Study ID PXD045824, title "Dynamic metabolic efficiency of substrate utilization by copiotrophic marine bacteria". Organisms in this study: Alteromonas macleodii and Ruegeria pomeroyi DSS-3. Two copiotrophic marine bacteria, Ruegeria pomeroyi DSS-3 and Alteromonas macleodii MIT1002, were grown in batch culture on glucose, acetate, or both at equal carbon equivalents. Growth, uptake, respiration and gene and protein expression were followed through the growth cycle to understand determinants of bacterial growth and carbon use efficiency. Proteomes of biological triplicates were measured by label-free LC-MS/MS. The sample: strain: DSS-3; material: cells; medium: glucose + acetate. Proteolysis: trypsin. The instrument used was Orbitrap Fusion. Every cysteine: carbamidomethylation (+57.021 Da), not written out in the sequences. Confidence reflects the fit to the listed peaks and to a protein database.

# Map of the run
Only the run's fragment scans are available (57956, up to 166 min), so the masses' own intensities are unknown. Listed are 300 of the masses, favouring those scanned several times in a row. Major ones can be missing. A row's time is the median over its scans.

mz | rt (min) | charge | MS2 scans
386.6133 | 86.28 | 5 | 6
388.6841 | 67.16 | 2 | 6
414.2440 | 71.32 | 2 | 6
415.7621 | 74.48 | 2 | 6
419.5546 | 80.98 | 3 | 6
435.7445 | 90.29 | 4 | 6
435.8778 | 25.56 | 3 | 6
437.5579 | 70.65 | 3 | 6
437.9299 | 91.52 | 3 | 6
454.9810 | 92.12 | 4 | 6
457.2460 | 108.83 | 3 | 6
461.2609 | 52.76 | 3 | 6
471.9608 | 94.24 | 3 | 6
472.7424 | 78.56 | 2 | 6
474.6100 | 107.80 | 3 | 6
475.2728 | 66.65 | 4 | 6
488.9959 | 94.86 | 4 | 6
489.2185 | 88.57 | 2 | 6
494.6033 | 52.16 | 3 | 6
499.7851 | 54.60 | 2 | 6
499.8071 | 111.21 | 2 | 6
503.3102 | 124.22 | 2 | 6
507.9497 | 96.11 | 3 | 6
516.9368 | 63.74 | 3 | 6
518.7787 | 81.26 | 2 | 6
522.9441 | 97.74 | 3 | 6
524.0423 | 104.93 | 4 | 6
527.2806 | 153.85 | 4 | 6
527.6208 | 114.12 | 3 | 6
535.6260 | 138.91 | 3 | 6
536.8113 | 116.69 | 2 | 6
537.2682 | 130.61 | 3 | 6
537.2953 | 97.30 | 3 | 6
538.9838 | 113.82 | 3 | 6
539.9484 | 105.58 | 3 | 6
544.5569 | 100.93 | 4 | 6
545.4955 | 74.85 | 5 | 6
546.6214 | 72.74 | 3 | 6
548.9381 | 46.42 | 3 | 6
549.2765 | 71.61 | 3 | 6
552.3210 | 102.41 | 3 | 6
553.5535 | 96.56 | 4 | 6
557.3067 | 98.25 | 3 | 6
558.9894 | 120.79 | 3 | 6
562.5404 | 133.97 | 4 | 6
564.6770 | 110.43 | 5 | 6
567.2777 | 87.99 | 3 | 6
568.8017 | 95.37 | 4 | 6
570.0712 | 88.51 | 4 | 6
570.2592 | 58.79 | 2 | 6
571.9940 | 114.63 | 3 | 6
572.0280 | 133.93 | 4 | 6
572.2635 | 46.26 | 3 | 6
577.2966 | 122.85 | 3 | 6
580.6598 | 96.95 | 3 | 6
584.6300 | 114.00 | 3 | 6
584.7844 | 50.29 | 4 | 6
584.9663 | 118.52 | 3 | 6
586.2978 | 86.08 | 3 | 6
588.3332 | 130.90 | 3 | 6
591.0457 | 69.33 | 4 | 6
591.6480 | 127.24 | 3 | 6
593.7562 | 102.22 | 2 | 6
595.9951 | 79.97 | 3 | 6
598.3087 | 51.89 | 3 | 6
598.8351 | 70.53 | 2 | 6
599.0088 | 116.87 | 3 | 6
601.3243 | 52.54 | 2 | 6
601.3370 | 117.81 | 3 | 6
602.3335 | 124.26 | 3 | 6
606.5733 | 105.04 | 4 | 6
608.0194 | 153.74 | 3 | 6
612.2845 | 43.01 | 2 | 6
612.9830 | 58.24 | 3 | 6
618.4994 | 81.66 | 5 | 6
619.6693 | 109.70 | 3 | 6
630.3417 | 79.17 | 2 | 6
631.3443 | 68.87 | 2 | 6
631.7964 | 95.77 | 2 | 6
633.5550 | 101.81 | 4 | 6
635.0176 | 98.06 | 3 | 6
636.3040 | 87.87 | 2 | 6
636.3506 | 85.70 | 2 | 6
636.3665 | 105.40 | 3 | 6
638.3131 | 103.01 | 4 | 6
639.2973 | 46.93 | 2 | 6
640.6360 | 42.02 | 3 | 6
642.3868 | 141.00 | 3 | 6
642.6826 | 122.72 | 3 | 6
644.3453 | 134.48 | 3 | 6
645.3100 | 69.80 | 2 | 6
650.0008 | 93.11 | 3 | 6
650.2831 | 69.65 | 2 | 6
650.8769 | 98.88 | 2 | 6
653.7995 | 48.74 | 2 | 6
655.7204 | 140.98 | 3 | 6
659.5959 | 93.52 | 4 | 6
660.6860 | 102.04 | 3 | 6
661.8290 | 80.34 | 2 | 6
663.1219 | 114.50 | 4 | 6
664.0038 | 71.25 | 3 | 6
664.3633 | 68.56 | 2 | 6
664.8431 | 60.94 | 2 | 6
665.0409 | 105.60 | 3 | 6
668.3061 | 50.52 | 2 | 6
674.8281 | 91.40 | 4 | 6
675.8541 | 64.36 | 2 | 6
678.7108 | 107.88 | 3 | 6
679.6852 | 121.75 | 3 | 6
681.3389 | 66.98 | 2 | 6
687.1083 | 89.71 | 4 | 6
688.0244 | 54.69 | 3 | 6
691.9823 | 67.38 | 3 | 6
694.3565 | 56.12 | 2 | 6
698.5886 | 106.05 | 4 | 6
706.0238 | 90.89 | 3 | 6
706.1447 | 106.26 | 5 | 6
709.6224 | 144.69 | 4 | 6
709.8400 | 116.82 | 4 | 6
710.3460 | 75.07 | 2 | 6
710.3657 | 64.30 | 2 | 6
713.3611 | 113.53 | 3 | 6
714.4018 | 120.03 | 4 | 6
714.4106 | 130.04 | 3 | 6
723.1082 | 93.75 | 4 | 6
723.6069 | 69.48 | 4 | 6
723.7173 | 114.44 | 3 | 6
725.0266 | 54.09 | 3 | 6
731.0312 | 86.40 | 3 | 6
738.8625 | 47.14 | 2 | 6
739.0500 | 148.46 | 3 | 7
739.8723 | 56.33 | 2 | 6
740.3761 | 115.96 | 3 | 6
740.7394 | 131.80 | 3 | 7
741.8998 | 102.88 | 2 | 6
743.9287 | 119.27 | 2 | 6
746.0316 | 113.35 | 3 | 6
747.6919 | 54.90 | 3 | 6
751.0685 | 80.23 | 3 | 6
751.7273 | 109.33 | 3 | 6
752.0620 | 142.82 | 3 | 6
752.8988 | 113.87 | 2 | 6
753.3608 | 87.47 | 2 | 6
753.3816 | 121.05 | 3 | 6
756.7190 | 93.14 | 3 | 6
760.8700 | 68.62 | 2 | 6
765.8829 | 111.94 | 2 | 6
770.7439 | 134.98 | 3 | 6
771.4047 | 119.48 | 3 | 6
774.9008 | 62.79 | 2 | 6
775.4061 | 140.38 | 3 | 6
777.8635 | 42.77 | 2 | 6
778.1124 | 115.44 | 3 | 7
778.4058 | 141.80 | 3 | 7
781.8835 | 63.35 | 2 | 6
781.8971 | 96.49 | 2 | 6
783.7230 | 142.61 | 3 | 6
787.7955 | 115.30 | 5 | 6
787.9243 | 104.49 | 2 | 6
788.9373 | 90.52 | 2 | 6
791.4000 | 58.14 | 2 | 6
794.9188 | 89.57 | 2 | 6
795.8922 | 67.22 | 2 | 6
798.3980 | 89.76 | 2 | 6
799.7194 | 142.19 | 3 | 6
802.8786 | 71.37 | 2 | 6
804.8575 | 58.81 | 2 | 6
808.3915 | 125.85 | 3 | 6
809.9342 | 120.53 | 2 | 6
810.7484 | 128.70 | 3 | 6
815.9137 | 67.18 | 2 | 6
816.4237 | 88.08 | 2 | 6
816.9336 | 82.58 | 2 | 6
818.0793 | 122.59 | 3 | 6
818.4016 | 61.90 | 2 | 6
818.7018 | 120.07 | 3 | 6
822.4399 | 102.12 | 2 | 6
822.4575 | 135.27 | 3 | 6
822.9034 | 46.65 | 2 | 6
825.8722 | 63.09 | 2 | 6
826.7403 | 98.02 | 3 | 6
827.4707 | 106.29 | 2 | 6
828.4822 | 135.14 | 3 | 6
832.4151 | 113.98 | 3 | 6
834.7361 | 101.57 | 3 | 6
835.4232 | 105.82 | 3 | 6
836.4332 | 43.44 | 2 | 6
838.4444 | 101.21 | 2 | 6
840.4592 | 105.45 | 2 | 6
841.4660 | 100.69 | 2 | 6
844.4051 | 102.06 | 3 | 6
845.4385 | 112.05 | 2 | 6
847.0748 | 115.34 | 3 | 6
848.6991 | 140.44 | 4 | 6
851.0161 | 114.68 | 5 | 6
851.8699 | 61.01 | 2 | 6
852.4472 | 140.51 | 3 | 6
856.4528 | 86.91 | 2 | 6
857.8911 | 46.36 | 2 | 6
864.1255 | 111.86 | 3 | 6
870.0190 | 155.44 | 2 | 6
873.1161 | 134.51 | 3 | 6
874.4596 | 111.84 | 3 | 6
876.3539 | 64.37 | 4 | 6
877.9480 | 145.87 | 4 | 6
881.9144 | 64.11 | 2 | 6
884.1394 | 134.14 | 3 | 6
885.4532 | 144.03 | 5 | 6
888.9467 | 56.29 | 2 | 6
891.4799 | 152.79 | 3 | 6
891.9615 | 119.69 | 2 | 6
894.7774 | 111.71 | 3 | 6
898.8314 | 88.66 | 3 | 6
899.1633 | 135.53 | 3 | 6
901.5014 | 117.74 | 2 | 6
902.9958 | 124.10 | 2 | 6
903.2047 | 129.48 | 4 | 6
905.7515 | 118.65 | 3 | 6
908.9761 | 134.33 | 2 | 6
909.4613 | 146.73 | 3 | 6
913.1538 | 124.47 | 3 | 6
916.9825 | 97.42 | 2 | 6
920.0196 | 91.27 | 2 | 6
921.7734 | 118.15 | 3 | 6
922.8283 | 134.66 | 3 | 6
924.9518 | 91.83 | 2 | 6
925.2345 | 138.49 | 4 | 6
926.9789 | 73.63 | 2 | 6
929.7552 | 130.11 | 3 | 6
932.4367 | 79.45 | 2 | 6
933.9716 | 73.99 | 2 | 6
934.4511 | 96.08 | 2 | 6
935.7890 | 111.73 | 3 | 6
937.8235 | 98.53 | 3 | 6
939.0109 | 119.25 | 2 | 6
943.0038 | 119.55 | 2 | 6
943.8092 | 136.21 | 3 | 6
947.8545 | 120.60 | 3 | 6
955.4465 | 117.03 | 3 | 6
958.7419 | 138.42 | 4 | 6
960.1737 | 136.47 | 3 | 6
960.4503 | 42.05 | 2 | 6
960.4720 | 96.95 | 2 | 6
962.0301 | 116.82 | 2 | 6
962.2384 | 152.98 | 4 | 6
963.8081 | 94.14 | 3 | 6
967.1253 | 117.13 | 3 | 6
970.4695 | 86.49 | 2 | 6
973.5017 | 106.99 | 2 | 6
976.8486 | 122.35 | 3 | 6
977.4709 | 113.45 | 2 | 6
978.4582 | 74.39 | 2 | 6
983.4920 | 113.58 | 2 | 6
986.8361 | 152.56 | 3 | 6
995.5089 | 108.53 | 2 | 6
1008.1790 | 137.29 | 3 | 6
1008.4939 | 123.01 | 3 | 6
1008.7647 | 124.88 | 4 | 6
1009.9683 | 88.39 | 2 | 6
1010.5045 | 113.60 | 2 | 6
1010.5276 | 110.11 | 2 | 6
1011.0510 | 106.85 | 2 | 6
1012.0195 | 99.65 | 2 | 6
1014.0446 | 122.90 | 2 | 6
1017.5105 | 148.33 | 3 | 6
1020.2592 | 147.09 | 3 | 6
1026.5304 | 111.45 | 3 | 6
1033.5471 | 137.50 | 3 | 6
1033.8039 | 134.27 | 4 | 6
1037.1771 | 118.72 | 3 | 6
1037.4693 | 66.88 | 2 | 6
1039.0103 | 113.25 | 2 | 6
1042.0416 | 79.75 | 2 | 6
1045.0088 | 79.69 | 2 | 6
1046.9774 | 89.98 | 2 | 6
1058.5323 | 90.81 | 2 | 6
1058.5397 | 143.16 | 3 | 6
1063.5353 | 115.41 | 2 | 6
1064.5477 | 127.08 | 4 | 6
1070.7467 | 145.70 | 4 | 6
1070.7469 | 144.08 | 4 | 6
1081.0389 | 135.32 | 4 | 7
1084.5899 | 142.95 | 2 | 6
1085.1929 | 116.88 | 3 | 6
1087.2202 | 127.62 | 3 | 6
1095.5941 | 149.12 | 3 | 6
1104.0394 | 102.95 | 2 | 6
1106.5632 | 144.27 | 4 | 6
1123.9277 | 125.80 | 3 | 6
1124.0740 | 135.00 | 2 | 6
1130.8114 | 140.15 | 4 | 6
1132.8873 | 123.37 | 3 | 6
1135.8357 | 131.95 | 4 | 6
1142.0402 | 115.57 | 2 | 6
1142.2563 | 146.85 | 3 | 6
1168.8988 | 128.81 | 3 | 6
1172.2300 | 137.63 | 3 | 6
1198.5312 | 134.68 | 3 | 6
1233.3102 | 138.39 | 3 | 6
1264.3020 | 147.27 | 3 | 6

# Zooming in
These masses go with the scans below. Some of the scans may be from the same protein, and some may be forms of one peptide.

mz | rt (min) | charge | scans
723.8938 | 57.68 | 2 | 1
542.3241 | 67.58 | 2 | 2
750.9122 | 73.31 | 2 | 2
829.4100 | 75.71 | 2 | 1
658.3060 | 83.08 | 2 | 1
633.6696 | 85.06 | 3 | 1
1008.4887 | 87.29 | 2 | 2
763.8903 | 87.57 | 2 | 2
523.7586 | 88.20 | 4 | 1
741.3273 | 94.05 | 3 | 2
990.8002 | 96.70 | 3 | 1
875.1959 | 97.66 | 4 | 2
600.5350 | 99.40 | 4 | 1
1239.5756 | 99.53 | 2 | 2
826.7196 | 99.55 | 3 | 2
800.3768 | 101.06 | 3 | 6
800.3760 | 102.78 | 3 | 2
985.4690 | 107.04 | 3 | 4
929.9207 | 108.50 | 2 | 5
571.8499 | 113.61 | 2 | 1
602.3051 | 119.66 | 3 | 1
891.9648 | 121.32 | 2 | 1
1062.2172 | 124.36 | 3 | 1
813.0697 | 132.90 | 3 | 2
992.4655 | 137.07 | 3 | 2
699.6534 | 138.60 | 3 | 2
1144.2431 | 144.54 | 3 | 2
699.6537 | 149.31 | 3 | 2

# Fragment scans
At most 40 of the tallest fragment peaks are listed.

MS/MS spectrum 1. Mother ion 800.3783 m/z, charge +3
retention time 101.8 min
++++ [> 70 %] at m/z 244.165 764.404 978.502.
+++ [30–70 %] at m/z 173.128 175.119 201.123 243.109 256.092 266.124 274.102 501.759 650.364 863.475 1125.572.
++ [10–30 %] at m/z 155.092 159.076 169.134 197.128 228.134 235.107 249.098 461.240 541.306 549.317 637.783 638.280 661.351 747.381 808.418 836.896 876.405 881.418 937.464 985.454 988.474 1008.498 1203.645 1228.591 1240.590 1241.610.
What it could be:
- HQFKDFGGAGNDFDVNTFNLR (secure)
Source protein: Outer membrane protein, putative (SPO2133, Q5LRJ4)
Explained peaks: {"y1 +R": 175.119, "y4 +FNL": 549.317, "y5 +T": 650.364, "y6 +N": 764.404, "y7 +V": 863.475, "y8 +D": 978.502, "y9 +F": 1125.572, "y10 +D": 1240.590, "b2 +HQ": 266.124, "b9": 988.474, "b12^2 +GND": 637.783, "y6-NH3": 747.381, "y18-NH3^2": 985.454, "b2-NH3": 249.098, "internal NL": 228.134, "internal AGN": 243.109, "b12^2+i": 638.280}

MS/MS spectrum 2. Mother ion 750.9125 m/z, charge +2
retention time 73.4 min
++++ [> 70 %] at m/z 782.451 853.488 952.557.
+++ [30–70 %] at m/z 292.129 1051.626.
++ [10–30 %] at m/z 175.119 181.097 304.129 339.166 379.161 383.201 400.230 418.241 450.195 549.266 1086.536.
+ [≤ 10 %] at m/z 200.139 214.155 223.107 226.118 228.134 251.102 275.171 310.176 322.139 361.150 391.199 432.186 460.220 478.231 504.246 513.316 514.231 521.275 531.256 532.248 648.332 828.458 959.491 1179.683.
What it could be:
- ASYQVVAPTALPQR (secure)
Source protein: Excalibur calcium-binding domain-containing protein (SPO2968, Q5LP81)
Explained peaks: {"y1 +R": 175.119, "y3 +PQ": 400.230, "y4 +L": 513.316, "y7 +PTA": 782.451, "y8 +A": 853.488, "y9 +V": 952.557, "y10 +V": 1051.626, "y11 +Q": 1179.683, "b3 +ASY": 322.139, "b4 +Q": 450.195, "b5 +V": 549.266, "b6 +V": 648.332, "y3-NH3": 383.201, "y8-H2O^2": 418.241, "b3-H2O": 304.129, "b4-H2O": 432.186, "b5-H2O": 531.256, "a5": 521.275, "internal QV-CO": 200.139, "internal SY-CO": 223.107, "internal PQ": 226.118, "internal QV": 228.134, "internal SY": 251.102, "internal YQ": 292.129, "internal SYQ-H2O": 361.150, "internal SYQ": 379.161, "internal YQV": 391.199, "internal SYQV": 478.231}

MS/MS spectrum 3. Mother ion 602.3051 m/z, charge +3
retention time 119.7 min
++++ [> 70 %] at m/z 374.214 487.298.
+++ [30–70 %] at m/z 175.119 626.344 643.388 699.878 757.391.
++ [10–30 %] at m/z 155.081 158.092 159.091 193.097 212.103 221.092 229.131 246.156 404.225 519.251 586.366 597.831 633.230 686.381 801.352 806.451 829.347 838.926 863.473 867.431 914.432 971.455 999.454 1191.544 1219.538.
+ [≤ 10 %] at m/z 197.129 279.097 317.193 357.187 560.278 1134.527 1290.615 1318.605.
What it could be: none found

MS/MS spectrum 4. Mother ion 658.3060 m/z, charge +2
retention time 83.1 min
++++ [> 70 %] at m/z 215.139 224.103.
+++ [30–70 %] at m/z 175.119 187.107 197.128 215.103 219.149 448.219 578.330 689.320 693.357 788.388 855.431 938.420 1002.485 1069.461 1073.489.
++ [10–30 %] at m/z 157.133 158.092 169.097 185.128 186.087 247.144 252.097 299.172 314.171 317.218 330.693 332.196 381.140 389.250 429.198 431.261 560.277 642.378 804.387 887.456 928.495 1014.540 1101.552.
What it could be:
- FVMGGELEYDR (probable)
Source protein: Outer membrane protein, putative (SPO2133, Q5LRJ4)
Explained peaks: {"y1 +R": 175.119, "y8": 938.420, "y9 +M": 1069.461, "b2 +FV": 247.144, "y1-NH3": 158.092, "a2": 219.149}

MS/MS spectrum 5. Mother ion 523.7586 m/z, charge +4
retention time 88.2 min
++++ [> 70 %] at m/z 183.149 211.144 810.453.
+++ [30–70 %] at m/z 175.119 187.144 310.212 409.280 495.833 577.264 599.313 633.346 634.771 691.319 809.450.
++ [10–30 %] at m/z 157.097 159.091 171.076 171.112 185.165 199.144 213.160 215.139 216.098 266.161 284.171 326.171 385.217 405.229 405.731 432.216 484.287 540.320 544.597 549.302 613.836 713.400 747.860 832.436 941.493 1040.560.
What it could be:
- SPLYHLLDSGEQEYRER (probable)
Source protein: Adenylate/guanylate cyclase (SPO0688, Q5LVL2)
Explained peaks: {"y1 +R": 175.119, "y9^2": 577.264, "y10^2 +D": 634.771, "y11^2 +L": 691.319, "y12^2 +L": 747.860, "y13^3 +H": 544.597, "a2": 157.097}

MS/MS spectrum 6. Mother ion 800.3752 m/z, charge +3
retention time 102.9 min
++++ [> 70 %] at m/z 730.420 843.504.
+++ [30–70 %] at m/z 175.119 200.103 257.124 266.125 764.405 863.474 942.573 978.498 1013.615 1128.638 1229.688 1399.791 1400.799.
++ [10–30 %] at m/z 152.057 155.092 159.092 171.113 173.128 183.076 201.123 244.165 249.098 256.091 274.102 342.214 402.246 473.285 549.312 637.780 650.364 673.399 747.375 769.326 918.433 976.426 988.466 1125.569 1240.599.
The same precursor as scan 1. The peaks in common include scan 1's y1, y4, y5, y6, y7, y8, y9 and y10.
What it could be:
- HQFKDFGGAGNDFDVNTFNLR (secure)
Source protein: Outer membrane protein, putative (SPO2133, Q5LRJ4)
Explained peaks: {"y1 +R": 175.119, "y3 +NL": 402.246, "y4 +F": 549.312, "y5 +T": 650.364, "y6 +N": 764.405, "y7 +V": 863.474, "y8 +D": 978.498, "y9 +F": 1125.569, "y10 +D": 1240.599, "b2 +HQ": 266.125, "b9": 988.466, "b12^2 +GND": 637.780, "y6-NH3": 747.375, "b2-NH3": 249.098}

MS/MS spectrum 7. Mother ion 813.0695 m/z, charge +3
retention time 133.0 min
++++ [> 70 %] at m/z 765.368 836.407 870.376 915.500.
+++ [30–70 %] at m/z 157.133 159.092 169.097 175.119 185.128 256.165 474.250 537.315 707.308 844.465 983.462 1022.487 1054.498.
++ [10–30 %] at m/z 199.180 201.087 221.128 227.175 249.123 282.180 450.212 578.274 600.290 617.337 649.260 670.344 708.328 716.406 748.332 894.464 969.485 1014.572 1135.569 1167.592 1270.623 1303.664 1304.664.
What it could be:
- TFTDMAVVTPAPALWAGSFPMAR (probable)
Source protein: Methyltransferase type 11 domain-containing protein (SPO0072, Q5LWM1)
Explained peaks: {"y1 +R": 175.119, "y4 +PMA": 474.250, "y7 +GSF": 765.368, "y8 +A": 836.407, "y9 +W": 1022.487, "y10 +L": 1135.569, "y12 +PA": 1303.664, "b2 +TF": 249.123, "b6-H2O": 649.260, "b7-H2O": 748.332, "a2": 221.128, "internal PAL": 282.180, "imm W": 159.092, "y12+i": 1304.664}

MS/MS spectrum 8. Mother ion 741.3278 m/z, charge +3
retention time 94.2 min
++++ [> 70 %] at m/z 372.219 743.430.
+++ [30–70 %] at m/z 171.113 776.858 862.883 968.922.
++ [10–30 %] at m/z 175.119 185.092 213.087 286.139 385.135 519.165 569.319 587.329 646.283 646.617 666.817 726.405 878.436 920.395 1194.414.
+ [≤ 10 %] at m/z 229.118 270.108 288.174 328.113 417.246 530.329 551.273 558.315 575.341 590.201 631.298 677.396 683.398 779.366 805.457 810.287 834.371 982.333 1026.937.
What it could be:
- GLDPDGDGYACGWDPAPFRR (secure)
Source protein: Excalibur calcium-binding domain-containing protein (SPO2968, Q5LP81)
Explained peaks: {"y1 +R": 175.119, "y4 +PFR": 575.341, "y4^2": 288.174, "y6 +PA": 743.430, "y6^2": 372.219, "y10^2": 631.298, "y11^2 +A": 666.817, "y13^2 +GY": 776.858, "y14^2 +D": 834.371, "y15^2 +G": 862.883, "y16^2 +D": 920.395, "y17^2 +P": 968.922, "y17^3": 646.283, "b2 +GL": 171.113, "b3 +D": 286.139, "y4-NH3": 558.315, "y6-NH3": 726.405, "internal DP-CO": 185.092, "internal DP": 213.087, "internal LD": 229.118, "internal PDG": 270.108, "internal DPD": 328.113, "internal DPDG": 385.135, "internal CGWD": 519.165, "internal PAPFR": 569.319, "y17^3+i": 646.617}

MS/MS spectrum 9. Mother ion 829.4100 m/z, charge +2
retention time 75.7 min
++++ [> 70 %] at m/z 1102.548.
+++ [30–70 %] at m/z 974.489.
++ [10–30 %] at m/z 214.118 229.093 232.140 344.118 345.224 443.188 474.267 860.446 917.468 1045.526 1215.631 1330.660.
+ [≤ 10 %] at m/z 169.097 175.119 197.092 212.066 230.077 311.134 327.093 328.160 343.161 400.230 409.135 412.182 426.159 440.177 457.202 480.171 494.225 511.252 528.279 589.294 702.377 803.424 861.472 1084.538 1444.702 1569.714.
What it could be:
- VNNDLGAGGGTLDEIGR (secure)
Source protein: Outer membrane protein, putative (SPO2133, Q5LRJ4)
Explained peaks: {"y1 +R": 175.119, "y2 +G": 232.140, "y3 +I": 345.224, "y4 +E": 474.267, "y5 +D": 589.294, "y6 +L": 702.377, "y7 +T": 803.424, "y8 +G": 860.446, "y9 +G": 917.468, "y10 +G": 974.489, "y11 +A": 1045.526, "y12 +G": 1102.548, "y13 +L": 1215.631, "y14 +D": 1330.660, "y15 +N": 1444.702, "b2 +VN": 214.118, "b3 +N": 328.160, "b4 +D": 443.188, "y12-H2O": 1084.538, "b2-NH3": 197.092, "b3-NH3": 311.134, "b4-NH3": 426.159, "internal NN": 229.093, "internal ND": 230.077, "internal NDL": 343.161, "internal NND": 344.118, "internal NNDL": 457.202}

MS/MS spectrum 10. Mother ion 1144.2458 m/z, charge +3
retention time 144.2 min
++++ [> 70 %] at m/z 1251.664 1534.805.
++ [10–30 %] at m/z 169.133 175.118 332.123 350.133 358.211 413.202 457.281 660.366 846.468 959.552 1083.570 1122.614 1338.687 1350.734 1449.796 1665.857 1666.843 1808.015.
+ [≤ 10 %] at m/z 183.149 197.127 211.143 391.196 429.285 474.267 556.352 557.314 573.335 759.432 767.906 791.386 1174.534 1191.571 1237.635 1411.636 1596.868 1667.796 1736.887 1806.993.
What it could be:
- ATSTFGNENGLVYGLGLAMPVTDYLSVSGEVLR (probable)
Source protein: Outer membrane protein, putative (SPO2133, Q5LRJ4)
Explained peaks: {"y1 +R": 175.118, "y5": 573.335, "y6 +S": 660.366, "y7 +V": 759.432, "y8 +S": 846.468, "y9 +L": 959.552, "y10 +Y": 1122.614, "y11 +D": 1237.635, "y12 +T": 1338.687, "y14 +PV": 1534.805, "y14^2": 767.906, "y15 +M": 1665.857, "y16 +A": 1736.887, "b12": 1191.571, "b14 +YG": 1411.636, "b12-NH3": 1174.534, "internal PV-CO": 169.133, "internal PV": 197.127, "internal YGLG": 391.196, "internal PVTD": 413.202}
Further peaks fit a co-eluting peptide: DSFMPLFVVPAPGQVLDDALR (2+), giving b3 350.133, y4 474.267, y10 1083.570, y12 1251.664, y13 1350.734, y14 1449.796, y15 1596.868

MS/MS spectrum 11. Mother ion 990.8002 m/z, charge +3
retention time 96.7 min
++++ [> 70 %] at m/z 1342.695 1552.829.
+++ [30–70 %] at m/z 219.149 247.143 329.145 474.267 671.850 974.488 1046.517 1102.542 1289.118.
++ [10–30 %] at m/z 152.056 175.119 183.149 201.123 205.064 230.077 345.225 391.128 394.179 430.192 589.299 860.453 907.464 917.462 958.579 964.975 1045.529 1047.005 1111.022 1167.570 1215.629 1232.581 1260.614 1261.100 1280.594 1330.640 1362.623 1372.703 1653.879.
Against scan 9, this peptide measures about 1312.57 Da heavier. Shared peaks include that scan's y5, y8, y9, y10, y11, y12, y13 and y14.
What it could be:
- FVM(+15.99)GGELEYDRVNNDLGAGGGTLDEIGR (secure)
Source protein: Outer membrane protein, putative (SPO2133, Q5LRJ4)
Explained peaks: {"y1 +R": 175.119, "y3 +IG": 345.225, "y4 +E": 474.267, "y5 +D": 589.299, "y8 +GTL": 860.453, "y9 +G": 917.462, "y10 +G": 974.488, "y11 +A": 1045.529, "y12 +G": 1102.542, "y13 +L": 1215.629, "y14 +D": 1330.640, "y18^2": 907.464, "y19^2 +D": 964.975, "y20^2 +Y": 1046.517, "y21^2 +E": 1111.022, "y22^2 +L": 1167.570, "y24^2 +GE": 1260.614, "y25^2 +G": 1289.118, "y26^2 +M(+15.99)": 1362.623, "b2 +FV": 247.143, "b3 +M(+15.99)": 394.179, "y25-NH3^2": 1280.594, "a2": 219.149, "internal M(+15.99)G": 205.064, "internal ND": 230.077, "internal M(+15.99)GGE": 391.128}

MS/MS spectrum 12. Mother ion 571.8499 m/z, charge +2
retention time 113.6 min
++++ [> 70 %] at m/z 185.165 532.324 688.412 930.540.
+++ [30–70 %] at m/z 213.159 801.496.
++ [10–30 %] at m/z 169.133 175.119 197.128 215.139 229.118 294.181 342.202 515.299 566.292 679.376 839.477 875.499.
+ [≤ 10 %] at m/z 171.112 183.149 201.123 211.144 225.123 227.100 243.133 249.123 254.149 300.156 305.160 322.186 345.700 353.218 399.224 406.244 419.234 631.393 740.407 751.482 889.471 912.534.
What it could be:
- LVELGVPLFR (secure)
Source protein: Adenylate/guanylate cyclase (SPO0688, Q5LVL2)
Explained peaks: {"y1 +R": 175.119, "y2 +F": 322.186, "y4 +PL": 532.324, "y5 +V": 631.393, "y6 +G": 688.412, "y7 +L": 801.496, "y8 +E": 930.540, "b2 +LV": 213.159, "b3 +E": 342.202, "y2-NH3": 305.160, "y8-H2O": 912.534, "a2": 185.165, "internal VP-CO": 169.133, "internal LG": 171.112, "internal PL-CO": 183.149, "internal VP": 197.128, "internal VE-CO": 201.123, "internal PL": 211.144, "internal EL-CO": 215.139, "internal EL-H2O": 225.123, "internal VE": 229.118, "internal EL": 243.133, "internal GVP": 254.149, "internal ELG": 300.156, "internal VELG": 399.224}
Further peaks fit a co-eluting peptide: GTLALHFVPVLGGSAFK (3+), giving y2 294.181, y6 566.292, y7 679.376, b7 740.407, b8 839.477, y9 875.499

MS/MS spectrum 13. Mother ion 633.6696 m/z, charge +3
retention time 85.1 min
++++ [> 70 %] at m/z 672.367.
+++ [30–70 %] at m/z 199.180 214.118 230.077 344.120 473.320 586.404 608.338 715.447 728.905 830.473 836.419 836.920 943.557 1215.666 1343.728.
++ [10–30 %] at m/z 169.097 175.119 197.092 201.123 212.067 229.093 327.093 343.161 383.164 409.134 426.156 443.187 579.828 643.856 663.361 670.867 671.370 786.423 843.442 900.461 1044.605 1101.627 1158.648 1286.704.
Against scan 9, this peptide measures about 241.18 Da heavier. Recurring here: that scan's b2 and b4. Moved by the same mass: scan 9's y2 to 473.320 (y4 here), y3 to 586.404 (y5 here), y4 to 715.447 (y6 here), y5 to 830.473 (y7 here), y6 to 943.557 (y8 here).
What it could be:
- VNNDLGAGGGTLDEIGRLK (secure)
Source protein: Outer membrane protein, putative (SPO2133, Q5LRJ4)
Explained peaks: {"y4": 473.320, "y5 +I": 586.404, "y6 +E": 715.447, "y7 +D": 830.473, "y8 +L": 943.557, "y9 +T": 1044.605, "y10 +G": 1101.627, "y11 +G": 1158.648, "y11^2": 579.828, "y12 +G": 1215.666, "y12^2": 608.338, "y13 +A": 1286.704, "y13^2": 643.856, "y14 +G": 1343.728, "y14^2": 672.367, "y15^2 +L": 728.905, "y16^2 +D": 786.423, "y17^2 +N": 843.442, "y18^2 +N": 900.461, "b2 +VN": 214.118, "b4 +ND": 443.187, "y14-H2O^2": 663.361, "b2-NH3": 197.092, "internal NN": 229.093, "internal ND": 230.077, "internal NDL": 343.161, "internal NND": 344.120}

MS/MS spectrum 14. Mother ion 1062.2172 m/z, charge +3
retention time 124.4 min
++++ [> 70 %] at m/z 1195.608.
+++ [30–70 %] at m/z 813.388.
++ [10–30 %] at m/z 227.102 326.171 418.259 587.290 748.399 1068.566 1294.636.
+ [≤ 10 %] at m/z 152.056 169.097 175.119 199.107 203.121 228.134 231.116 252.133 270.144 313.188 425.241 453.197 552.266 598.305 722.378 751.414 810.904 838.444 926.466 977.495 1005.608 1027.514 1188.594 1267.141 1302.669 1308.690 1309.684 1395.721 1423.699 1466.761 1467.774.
What it could be:
- VMSPSKPMPLPEPEVVASLPATLPEPWER (probable)
Source protein: Exopolysaccharide biosynthesis domain protein (SPO0839, Q5LV63)
Explained peaks: {"y1 +R": 175.119, "y4 +PWE": 587.290, "y6 +PE": 813.388, "y7 +L": 926.466, "y8 +T": 1027.514, "y10 +PA": 1195.608, "y10^2": 598.305, "y11 +L": 1308.690, "y12 +S": 1395.721, "y13 +A": 1466.761, "b2 +VM": 231.116, "b10": 1068.566, "b12 +PE": 1294.636, "a2": 203.121, "internal PA": 169.097, "internal PE-CO": 199.107, "internal PE": 227.102, "internal PAT-H2O": 252.133, "internal PAT": 270.144, "internal PSK": 313.188, "internal PEV": 326.171, "internal PEVV": 425.241, "internal PEPE": 453.197, "internal PEPEV": 552.266, "y11+i": 1309.684, "y13+i": 1467.774}

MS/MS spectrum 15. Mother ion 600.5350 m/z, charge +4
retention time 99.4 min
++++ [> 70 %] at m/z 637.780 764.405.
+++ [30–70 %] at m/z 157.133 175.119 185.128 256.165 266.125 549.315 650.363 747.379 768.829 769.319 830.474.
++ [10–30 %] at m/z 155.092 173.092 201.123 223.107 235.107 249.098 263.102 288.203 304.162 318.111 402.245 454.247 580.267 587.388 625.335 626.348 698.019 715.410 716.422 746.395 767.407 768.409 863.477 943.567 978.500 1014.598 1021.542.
Same neutral mass as scan 1, at another charge, but 2 min earlier. Recurring here: scan 1's b2, b12^2, y1, y4, y5, y6, y7 and y8.
What it could be:
- HQFKDFGGAGNDFDVNTFNLR (secure)
Source protein: Outer membrane protein, putative (SPO2133, Q5LRJ4)
Explained peaks: {"y1 +R": 175.119, "y2 +L": 288.203, "y3 +N": 402.245, "y4 +F": 549.315, "y5 +T": 650.363, "y6 +N": 764.405, "y7 +V": 863.477, "y8 +D": 978.500, "b2 +HQ": 266.125, "b11^2": 580.267, "b12^2 +D": 637.780, "b14^2 +FD": 768.829, "y6-H2O": 746.395, "y6-NH3": 747.379, "b2-NH3": 249.098, "internal DF-CO": 235.107, "internal DF": 263.102}
Further peaks fit a co-eluting peptide: ALAINEVSLLR (2+), giving b2 185.128, b3 256.165, y5 587.388, y7 830.474, y9 1014.598

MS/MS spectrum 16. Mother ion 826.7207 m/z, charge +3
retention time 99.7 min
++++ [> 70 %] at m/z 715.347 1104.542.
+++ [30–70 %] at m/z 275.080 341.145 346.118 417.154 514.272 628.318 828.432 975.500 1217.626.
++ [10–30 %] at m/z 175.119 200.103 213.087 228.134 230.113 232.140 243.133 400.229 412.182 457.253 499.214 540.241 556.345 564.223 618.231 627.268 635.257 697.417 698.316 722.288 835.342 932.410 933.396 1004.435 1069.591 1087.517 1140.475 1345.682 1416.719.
What it could be:
- NCAAFASPDQAQIEFLSNGGPQR (secure)
Source protein: Excalibur calcium-binding domain-containing protein (SPO2968, Q5LP81)
Explained peaks: {"y1 +R": 175.119, "y3 +PQ": 400.229, "y4 +G": 457.253, "y5 +G": 514.272, "y6 +N": 628.318, "y7 +S": 715.347, "y8 +L": 828.432, "y9 +F": 975.500, "y10 +E": 1104.542, "y11 +I": 1217.626, "y12 +Q": 1345.682, "y13 +A": 1416.719, "b2 +NC": 275.080, "b3 +A": 346.118, "b4 +A": 417.154, "b5 +F": 564.223, "b6 +A": 635.257, "b7 +S": 722.288, "y7-NH3": 698.316, "y10-NH3": 1087.517, "b6-NH3": 618.231, "internal QA": 200.103, "internal PD": 213.087, "internal IE": 243.133, "internal PDQ": 341.145, "internal PDQA": 412.182, "internal PDQAQ": 540.241}

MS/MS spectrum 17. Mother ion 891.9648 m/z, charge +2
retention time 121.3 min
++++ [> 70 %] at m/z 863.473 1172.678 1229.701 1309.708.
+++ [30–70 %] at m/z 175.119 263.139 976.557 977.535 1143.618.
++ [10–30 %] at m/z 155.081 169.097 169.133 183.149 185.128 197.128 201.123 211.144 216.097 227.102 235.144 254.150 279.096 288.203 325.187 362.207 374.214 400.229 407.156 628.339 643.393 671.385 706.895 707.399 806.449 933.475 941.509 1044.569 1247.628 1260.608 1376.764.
What it could be:
- AGYDFGPVLGYGVLGAAR (secure)
Source protein: Outer membrane protein, putative (SPO2133, Q5LRJ4)
Explained peaks: {"y1 +R": 175.119, "y4 +GAA": 374.214, "y7 +GVL": 643.393, "y8 +Y": 806.449, "y9 +G": 863.473, "y10 +L": 976.557, "y12 +PV": 1172.678, "y13 +G": 1229.701, "y14 +F": 1376.764, "b4": 407.156, "internal GPV": 254.150}

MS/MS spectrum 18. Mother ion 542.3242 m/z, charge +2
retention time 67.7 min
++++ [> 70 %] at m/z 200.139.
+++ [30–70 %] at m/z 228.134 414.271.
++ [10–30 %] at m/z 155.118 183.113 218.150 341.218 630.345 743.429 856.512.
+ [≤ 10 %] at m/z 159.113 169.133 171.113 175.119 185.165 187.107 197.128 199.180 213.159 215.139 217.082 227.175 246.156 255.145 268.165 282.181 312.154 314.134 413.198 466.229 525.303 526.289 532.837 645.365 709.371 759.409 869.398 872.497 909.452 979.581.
What it could be:
- NIILSEPVAK (secure)
Source protein: Adenylate/guanylate cyclase (SPO0688, Q5LVL2)
Explained peaks: {"y2 +AK": 218.150, "y4 +PV": 414.271, "y6 +SE": 630.345, "y7 +L": 743.429, "y8 +I": 856.512, "b2 +NI": 228.134, "b3 +I": 341.218, "y5-H2O": 525.303, "y5-NH3": 526.289, "a2": 200.139, "internal PV-CO": 169.133, "internal VA": 171.113, "internal PV": 197.128, "internal II-CO": 199.180, "internal SE": 217.082, "internal II": 227.175, "internal PVA": 268.165, "internal SEP": 314.134}

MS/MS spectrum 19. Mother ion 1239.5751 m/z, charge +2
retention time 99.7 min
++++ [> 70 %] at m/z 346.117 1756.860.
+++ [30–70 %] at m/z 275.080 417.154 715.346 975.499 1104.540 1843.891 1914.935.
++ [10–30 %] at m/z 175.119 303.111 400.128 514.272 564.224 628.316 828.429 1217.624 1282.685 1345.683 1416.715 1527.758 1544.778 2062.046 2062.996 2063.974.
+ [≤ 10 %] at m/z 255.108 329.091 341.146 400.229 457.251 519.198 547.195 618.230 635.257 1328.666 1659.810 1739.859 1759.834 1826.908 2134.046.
Same neutral mass as scan 16, in a different charge state and at about the same time. Shared peaks include scan 16's y6, y7, y8, y9, y10, y11, y12 and y13.
What it could be:
- NCAAFASPDQAQIEFLSNGGPQR (secure)
Source protein: Excalibur calcium-binding domain-containing protein (SPO2968, Q5LP81)
Explained peaks: {"y1 +R": 175.119, "y3 +PQ": 400.229, "y4 +G": 457.251, "y5 +G": 514.272, "y6 +N": 628.316, "y7 +S": 715.346, "y8 +L": 828.429, "y9 +F": 975.499, "y10 +E": 1104.540, "y11 +I": 1217.624, "y12 +Q": 1345.683, "y13 +A": 1416.715, "y14 +Q": 1544.778, "y15 +D": 1659.810, "y16 +P": 1756.860, "y17 +S": 1843.891, "y18 +A": 1914.935, "b2 +NC": 275.080, "b3 +A": 346.117, "b4 +A": 417.154, "b5 +F": 564.224, "b6 +A": 635.257, "y12-NH3": 1328.666, "y14-NH3": 1527.758, "b3-NH3": 329.091, "b4-NH3": 400.128, "b5-NH3": 547.195, "b6-NH3": 618.230, "internal CAA": 303.111, "internal PDQ": 341.146}

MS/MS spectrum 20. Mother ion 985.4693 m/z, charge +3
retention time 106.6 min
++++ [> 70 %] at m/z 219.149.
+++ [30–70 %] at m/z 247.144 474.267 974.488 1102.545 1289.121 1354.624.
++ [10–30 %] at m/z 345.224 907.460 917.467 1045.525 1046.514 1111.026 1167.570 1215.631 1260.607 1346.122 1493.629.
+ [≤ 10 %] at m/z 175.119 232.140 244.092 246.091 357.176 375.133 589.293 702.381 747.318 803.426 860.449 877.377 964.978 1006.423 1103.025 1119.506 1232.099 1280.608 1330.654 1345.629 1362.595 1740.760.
Against scan 11, the neutral mass is about 15.99 Da lighter. The peaks in common include scan 11's y14, y18^2, y19^2, y20^2, y21^2, y22^2, y24^2 and y25^2. Moved by the same mass, divided by the ion's charge: scan 11's y26^2 to 1354.624.
What it could be:
- FVMGGELEYDRVNNDLGAGGGTLDEIGR (secure)
Source protein: Outer membrane protein, putative (SPO2133, Q5LRJ4)
Explained peaks: {"y1 +R": 175.119, "y2 +G": 232.140, "y3 +I": 345.224, "y4 +E": 474.267, "y5 +D": 589.293, "y6 +L": 702.381, "y7 +T": 803.426, "y8 +G": 860.449, "y9 +G": 917.467, "y10 +G": 974.488, "y11 +A": 1045.525, "y12 +G": 1102.545, "y13 +L": 1215.631, "y14 +D": 1330.654, "y18^2": 907.460, "y19^2 +D": 964.978, "y20^2 +Y": 1046.514, "y21^2 +E": 1111.026, "y22^2 +L": 1167.570, "y23^2 +E": 1232.099, "y24^2 +G": 1260.607, "y25^2 +G": 1289.121, "y26^2 +M": 1354.624, "b2 +FV": 247.144, "y25-NH3^2": 1280.608, "y26-H2O^2": 1345.629, "y26-NH3^2": 1346.122, "a2": 219.149, "internal GGE": 244.092, "internal MGG": 246.091, "internal GGEL": 357.176, "internal MGGE": 375.133}

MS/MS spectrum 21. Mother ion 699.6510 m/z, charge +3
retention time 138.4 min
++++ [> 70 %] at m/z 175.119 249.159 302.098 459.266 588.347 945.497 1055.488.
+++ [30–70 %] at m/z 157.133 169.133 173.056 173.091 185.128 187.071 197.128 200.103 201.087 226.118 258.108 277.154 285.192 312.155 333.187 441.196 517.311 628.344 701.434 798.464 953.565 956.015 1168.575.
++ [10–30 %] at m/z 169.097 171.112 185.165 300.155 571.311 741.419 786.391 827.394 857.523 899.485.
What it could be:
- DGEAASFGGHIGYNFDLGNR (probable)
Source protein: Outer membrane protein, putative (SPO2133, Q5LRJ4)
Explained peaks: {"y1 +R": 175.119, "y4 +LGN": 459.266, "y9": 1055.488, "y10 +I": 1168.575, "y15^2": 827.394, "b2 +DG": 173.056, "b3 +E": 302.098, "internal GEA": 258.108}

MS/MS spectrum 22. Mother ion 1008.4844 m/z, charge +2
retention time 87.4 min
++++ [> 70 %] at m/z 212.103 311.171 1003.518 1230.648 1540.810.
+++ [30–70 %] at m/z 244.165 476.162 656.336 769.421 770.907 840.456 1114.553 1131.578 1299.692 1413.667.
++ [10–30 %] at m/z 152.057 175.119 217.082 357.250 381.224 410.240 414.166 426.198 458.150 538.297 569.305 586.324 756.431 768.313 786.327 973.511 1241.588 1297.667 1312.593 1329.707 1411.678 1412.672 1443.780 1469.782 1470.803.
What it could be:
- DTDGSPNVVQYALSTSHPK (secure)
Source protein: Excalibur calcium-binding domain-containing protein (SPO2968, Q5LP81)
Explained peaks: {"y2 +PK": 244.165, "y3 +H": 381.224, "y5 +TS": 569.305, "y6 +S": 656.336, "y7 +L": 769.421, "y8 +A": 840.456, "y9 +Y": 1003.518, "y10 +Q": 1131.578, "y11 +V": 1230.648, "y12 +V": 1329.707, "y14 +PN": 1540.810, "y14^2": 770.907, "b2 +DT": 217.082, "b5 +DGS": 476.162, "b8 +PNV": 786.327, "y10-NH3": 1114.553, "b5-H2O": 458.150, "b8-H2O": 768.313, "internal PN": 212.103, "internal PNV": 311.171, "internal PNVV": 410.240, "internal PNVVQ": 538.297}

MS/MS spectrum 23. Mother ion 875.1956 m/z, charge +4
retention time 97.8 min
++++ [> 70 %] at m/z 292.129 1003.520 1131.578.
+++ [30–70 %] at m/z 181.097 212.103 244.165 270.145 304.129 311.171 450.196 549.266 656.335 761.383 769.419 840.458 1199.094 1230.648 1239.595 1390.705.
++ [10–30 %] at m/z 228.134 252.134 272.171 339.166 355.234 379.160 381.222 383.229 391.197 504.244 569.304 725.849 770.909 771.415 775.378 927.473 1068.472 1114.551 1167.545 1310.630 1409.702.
Against scan 22, the neutral mass is about 1481.80 Da heavier. Shared peaks include scan 22's y5, y6, y7, y8, y9, y10, y11 and y14^2.
What it could be:
- ASYQVVAPTALPQRDTDGSPNVVQYALSTSHPK (probable)
Source protein: Excalibur calcium-binding domain-containing protein (SPO2968, Q5LP81)
Explained peaks: {"y2 +PK": 244.165, "y3 +H": 381.222, "y5 +TS": 569.304, "y6 +S": 656.335, "y7 +L": 769.419, "y8 +A": 840.458, "y9 +Y": 1003.520, "y10 +Q": 1131.578, "y11 +V": 1230.648, "y14^2 +PNV": 770.909, "y22^2": 1199.094, "b4": 450.196, "b5 +V": 549.266, "y10-NH3": 1114.551, "b3-H2O": 304.129, "internal PN": 212.103, "internal QV": 228.134, "internal APT-H2O": 252.134, "internal APT": 270.145, "internal YQ": 292.129, "internal PNV": 311.171, "internal SYQ": 379.160, "internal PTAL": 383.229, "internal YQV": 391.197, "y14^2+i": 771.415}

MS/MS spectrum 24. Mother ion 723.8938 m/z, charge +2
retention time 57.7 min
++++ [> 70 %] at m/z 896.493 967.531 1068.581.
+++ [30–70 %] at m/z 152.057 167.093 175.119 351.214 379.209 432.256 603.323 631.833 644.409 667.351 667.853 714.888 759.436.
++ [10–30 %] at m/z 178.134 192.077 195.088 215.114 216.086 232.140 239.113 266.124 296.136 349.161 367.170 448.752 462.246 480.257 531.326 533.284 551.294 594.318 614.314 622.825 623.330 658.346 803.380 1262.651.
What it could be:
- IAGHTAHDLVSLGR (secure)
Source protein: Adenylate/guanylate cyclase (SPO0688, Q5LVL2)
Explained peaks: {"y1 +R": 175.119, "y2 +G": 232.140, "y4 +SL": 432.256, "y5 +V": 531.326, "y6 +L": 644.409, "y7 +D": 759.436, "y8 +H": 896.493, "y8^2": 448.752, "y9 +A": 967.531, "y10 +T": 1068.581, "y11^2 +H": 603.323, "y12 +G": 1262.651, "y12^2": 631.833, "y13^2 +A": 667.351, "b4": 379.209, "b5 +T": 480.257, "b6 +A": 551.294, "b8 +HD": 803.380, "y2-NH3": 215.114, "y11-H2O^2": 594.318, "y12-H2O^2": 622.825, "y13-H2O^2": 658.346, "b5-H2O": 462.246, "b6-H2O": 533.284, "a4": 351.214, "precursor-H2O^2": 714.888, "internal GH-CO": 167.093, "internal GH": 195.088, "internal HT": 239.113, "internal AGH": 266.124, "internal GHT": 296.136, "internal AGHT": 367.170, "y12-H2O^2+i": 623.330, "y13^2+i": 667.853}

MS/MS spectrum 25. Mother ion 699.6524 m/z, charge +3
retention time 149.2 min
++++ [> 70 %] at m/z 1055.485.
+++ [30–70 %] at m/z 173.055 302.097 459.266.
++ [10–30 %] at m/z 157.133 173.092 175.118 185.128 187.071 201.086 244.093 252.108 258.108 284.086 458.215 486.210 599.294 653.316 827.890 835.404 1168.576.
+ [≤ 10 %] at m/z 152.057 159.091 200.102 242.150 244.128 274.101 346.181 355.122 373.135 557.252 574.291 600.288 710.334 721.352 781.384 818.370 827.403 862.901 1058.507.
Same precursor as scan 21, but 11 min later. Shared peaks include that scan's b2, b3, y1, y4, y9 and y10.
What it could be:
- DGEAASFGGHIGYNFDLGNR (secure)
Source protein: Outer membrane protein, putative (SPO2133, Q5LRJ4)
Explained peaks: {"y1 +R": 175.118, "y3 +GN": 346.181, "y4 +L": 459.266, "y5 +D": 574.291, "y6 +F": 721.352, "y7 +N": 835.404, "y9 +GY": 1055.485, "y10 +I": 1168.576, "y11^2 +H": 653.316, "y13^2 +GG": 710.334, "y16^2 +ASF": 862.901, "b2 +DG": 173.055, "b3 +E": 302.097, "b4 +A": 373.135, "y7-NH3": 818.370, "b3-H2O": 284.086, "b4-H2O": 355.122, "a3": 274.101, "internal EA-CO": 173.092, "internal GE": 187.071, "internal EA": 201.086, "internal GGH": 252.108, "internal GEA": 258.108}

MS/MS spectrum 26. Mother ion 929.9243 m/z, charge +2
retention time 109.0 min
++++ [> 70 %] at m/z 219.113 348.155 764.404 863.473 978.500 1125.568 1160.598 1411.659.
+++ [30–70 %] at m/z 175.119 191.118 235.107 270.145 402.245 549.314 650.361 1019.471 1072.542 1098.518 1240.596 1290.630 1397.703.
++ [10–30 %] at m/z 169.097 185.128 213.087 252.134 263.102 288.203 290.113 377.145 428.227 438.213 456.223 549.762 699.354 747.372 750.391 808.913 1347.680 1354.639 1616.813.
Relative to scan 6, the neutral mass is about 540.27 Da lighter. Recurring here: scan 6's y3, y4, y5, y6, y7, y8, y9 and y10.
What it could be:
- DFGGAGNDFDVNTFNLR (secure)
Source protein: Outer membrane protein, putative (SPO2133, Q5LRJ4)
Explained peaks: {"y1 +R": 175.119, "y2 +L": 288.203, "y3 +N": 402.245, "y4 +F": 549.314, "y5 +T": 650.361, "y6 +N": 764.404, "y7 +V": 863.473, "y8 +D": 978.500, "y9 +F": 1125.568, "y10 +D": 1240.596, "y11 +N": 1354.639, "y12 +G": 1411.659, "b2 +DF": 263.102, "b4 +GG": 377.145, "y6-NH3": 747.372, "a2": 235.107}

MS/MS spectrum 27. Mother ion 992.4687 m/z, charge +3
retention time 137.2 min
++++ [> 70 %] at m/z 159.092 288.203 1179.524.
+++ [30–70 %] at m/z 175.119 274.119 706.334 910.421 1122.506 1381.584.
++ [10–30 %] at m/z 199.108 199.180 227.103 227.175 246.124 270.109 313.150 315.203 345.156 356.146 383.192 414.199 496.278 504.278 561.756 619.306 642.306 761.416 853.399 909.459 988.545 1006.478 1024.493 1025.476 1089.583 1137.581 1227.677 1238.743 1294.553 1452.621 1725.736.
What it could be:
- IDPTNTPEGVLISWASDGPDGFSDTDLR (secure)
Source protein: Adenylate/guanylate cyclase (SPO0688, Q5LVL2)
Explained peaks: {"y1 +R": 175.119, "y2 +L": 288.203, "y4 +TD": 504.278, "y5 +D": 619.306, "y6 +S": 706.334, "y7 +F": 853.399, "y8 +G": 910.421, "y10 +PD": 1122.506, "y10^2": 561.756, "y11 +G": 1179.524, "y12 +D": 1294.553, "y13 +S": 1381.584, "y14 +A": 1452.621, "y16 +SW": 1725.736, "b6": 642.306, "b10": 1024.493, "b11 +L": 1137.581, "y6-NH3^2": 345.156, "b10-H2O": 1006.478, "internal PT": 199.108, "internal LI-CO": 199.180, "internal PE": 227.103, "internal LI": 227.175, "internal SW-CO": 246.124, "internal DGP": 270.109, "internal SW": 274.119, "internal PTN": 313.150, "internal PEGV": 383.192, "internal PTNT": 414.199, "internal PEGVL": 496.278, "imm W": 159.092}

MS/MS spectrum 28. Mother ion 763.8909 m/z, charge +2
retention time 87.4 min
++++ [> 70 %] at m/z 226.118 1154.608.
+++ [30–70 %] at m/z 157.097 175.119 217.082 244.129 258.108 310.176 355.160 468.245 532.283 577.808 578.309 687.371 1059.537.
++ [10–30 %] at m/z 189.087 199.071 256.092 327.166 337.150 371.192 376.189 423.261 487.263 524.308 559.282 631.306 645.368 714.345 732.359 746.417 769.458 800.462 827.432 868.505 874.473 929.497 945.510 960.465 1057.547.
What it could be:
- GVSEPQELYTIYK (secure)
Source protein: Adenylate/guanylate cyclase (SPO0688, Q5LVL2)
Explained peaks: {"y2 +YK": 310.176, "y3 +I": 423.261, "y4 +T": 524.308, "y5 +Y": 687.371, "y6 +L": 800.462, "y7 +E": 929.497, "y8 +Q": 1057.547, "y9 +P": 1154.608, "y9^2": 577.808, "b2 +GV": 157.097, "b3 +S": 244.129, "b3-H2O": 226.118, "b4-H2O": 355.160, "internal SE-CO": 189.087, "internal SE-H2O": 199.071, "internal SE": 217.082, "internal QE": 258.108, "internal QEL": 371.192, "internal PQEL": 468.245, "internal PQELY": 631.306, "internal PQELYT": 732.359, "y9^2+i": 578.309}

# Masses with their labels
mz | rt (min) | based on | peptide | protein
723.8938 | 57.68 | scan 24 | IAGHTAHDLVSLGR | Adenylate/guanylate cyclase (Q5LVL2)
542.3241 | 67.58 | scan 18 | NIILSEPVAK | Adenylate/guanylate cyclase (Q5LVL2)
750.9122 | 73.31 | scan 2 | ASYQVVAPTALPQR | Excalibur calcium-binding domain-containing protein (Q5LP81)
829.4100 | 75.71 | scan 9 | VNNDLGAGGGTLDEIGR | Outer membrane protein, putative (Q5LRJ4)
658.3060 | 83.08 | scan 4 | FVMGGELEYDR | Outer membrane protein, putative (Q5LRJ4)
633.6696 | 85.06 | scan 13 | VNNDLGAGGGTLDEIGRLK | Outer membrane protein, putative (Q5LRJ4)
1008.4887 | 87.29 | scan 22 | DTDGSPNVVQYALSTSHPK | Excalibur calcium-binding domain-containing protein (Q5LP81)
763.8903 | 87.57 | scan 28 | GVSEPQELYTIYK | Adenylate/guanylate cyclase (Q5LVL2)
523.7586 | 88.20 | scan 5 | SPLYHLLDSGEQEYRER | Adenylate/guanylate cyclase (Q5LVL2)
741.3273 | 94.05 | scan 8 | GLDPDGDGYACGWDPAPFRR | Excalibur calcium-binding domain-containing protein (Q5LP81)
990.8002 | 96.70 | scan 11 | FVM(+15.99)GGELEYDRVNNDLGAGGGTLDEIGR | Outer membrane protein, putative (Q5LRJ4)
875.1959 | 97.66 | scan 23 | ASYQVVAPTALPQRDTDGSPNVVQYALSTSHPK | Excalibur calcium-binding domain-containing protein (Q5LP81)
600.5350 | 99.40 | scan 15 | HQFKDFGGAGNDFDVNTFNLR | Outer membrane protein, putative (Q5LRJ4)
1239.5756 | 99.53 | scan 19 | NCAAFASPDQAQIEFLSNGGPQR | Excalibur calcium-binding domain-containing protein (Q5LP81)
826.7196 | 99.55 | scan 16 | NCAAFASPDQAQIEFLSNGGPQR | Excalibur calcium-binding domain-containing protein (Q5LP81)
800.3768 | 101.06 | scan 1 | HQFKDFGGAGNDFDVNTFNLR | Outer membrane protein, putative (Q5LRJ4)
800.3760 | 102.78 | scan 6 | HQFKDFGGAGNDFDVNTFNLR | Outer membrane protein, putative (Q5LRJ4)
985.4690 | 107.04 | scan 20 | FVMGGELEYDRVNNDLGAGGGTLDEIGR | Outer membrane protein, putative (Q5LRJ4)
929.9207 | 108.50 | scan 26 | DFGGAGNDFDVNTFNLR | Outer membrane protein, putative (Q5LRJ4)
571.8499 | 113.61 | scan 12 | LVELGVPLFR | Adenylate/guanylate cyclase (Q5LVL2)
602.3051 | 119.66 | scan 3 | unassigned | -
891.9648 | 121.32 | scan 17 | AGYDFGPVLGYGVLGAAR | Outer membrane protein, putative (Q5LRJ4)
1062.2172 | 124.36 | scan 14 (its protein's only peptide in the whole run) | VMSPSKPMPLPEPEVVASLPATLPEPWER | Exopolysaccharide biosynthesis domain protein (Q5LV63) (rests on one peptide)
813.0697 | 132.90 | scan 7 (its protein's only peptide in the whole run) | TFTDMAVVTPAPALWAGSFPMAR | Methyltransferase type 11 domain-containing protein (Q5LWM1) (rests on one peptide)
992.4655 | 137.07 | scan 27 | IDPTNTPEGVLISWASDGPDGFSDTDLR | Adenylate/guanylate cyclase (Q5LVL2)
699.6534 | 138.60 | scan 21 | DGEAASFGGHIGYNFDLGNR | Outer membrane protein, putative (Q5LRJ4)
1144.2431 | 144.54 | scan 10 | ATSTFGNENGLVYGLGLAMPVTDYLSVSGEVLR | Outer membrane protein, putative (Q5LRJ4)
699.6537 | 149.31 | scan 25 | DGEAASFGGHIGYNFDLGNR | Outer membrane protein, putative (Q5LRJ4)

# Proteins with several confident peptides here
- Scans 1, 4, 6, 9, 10, 11, 13, 15, 17, 20, 21, 25 and 26: 9 peptides of Outer membrane protein, putative (SPO2133, Q5LRJ4). These scans cover residues 50-99 and 102-173 of its 178 residues.
- Scans 2, 8, 16, 19, 22 and 23: 5 peptides of Excalibur calcium-binding domain-containing protein (SPO2968, Q5LP81). These scans cover residues 203-235, 254-276 and 280-299 of its 303 residues.
- Scans 5, 12, 18, 24, 27 and 28: 6 peptides of Adenylate/guanylate cyclase (SPO0688, Q5LVL2). These scans cover residues 43-52, 95-111, 151-178, 372-395 and 400-412 of its 415 residues.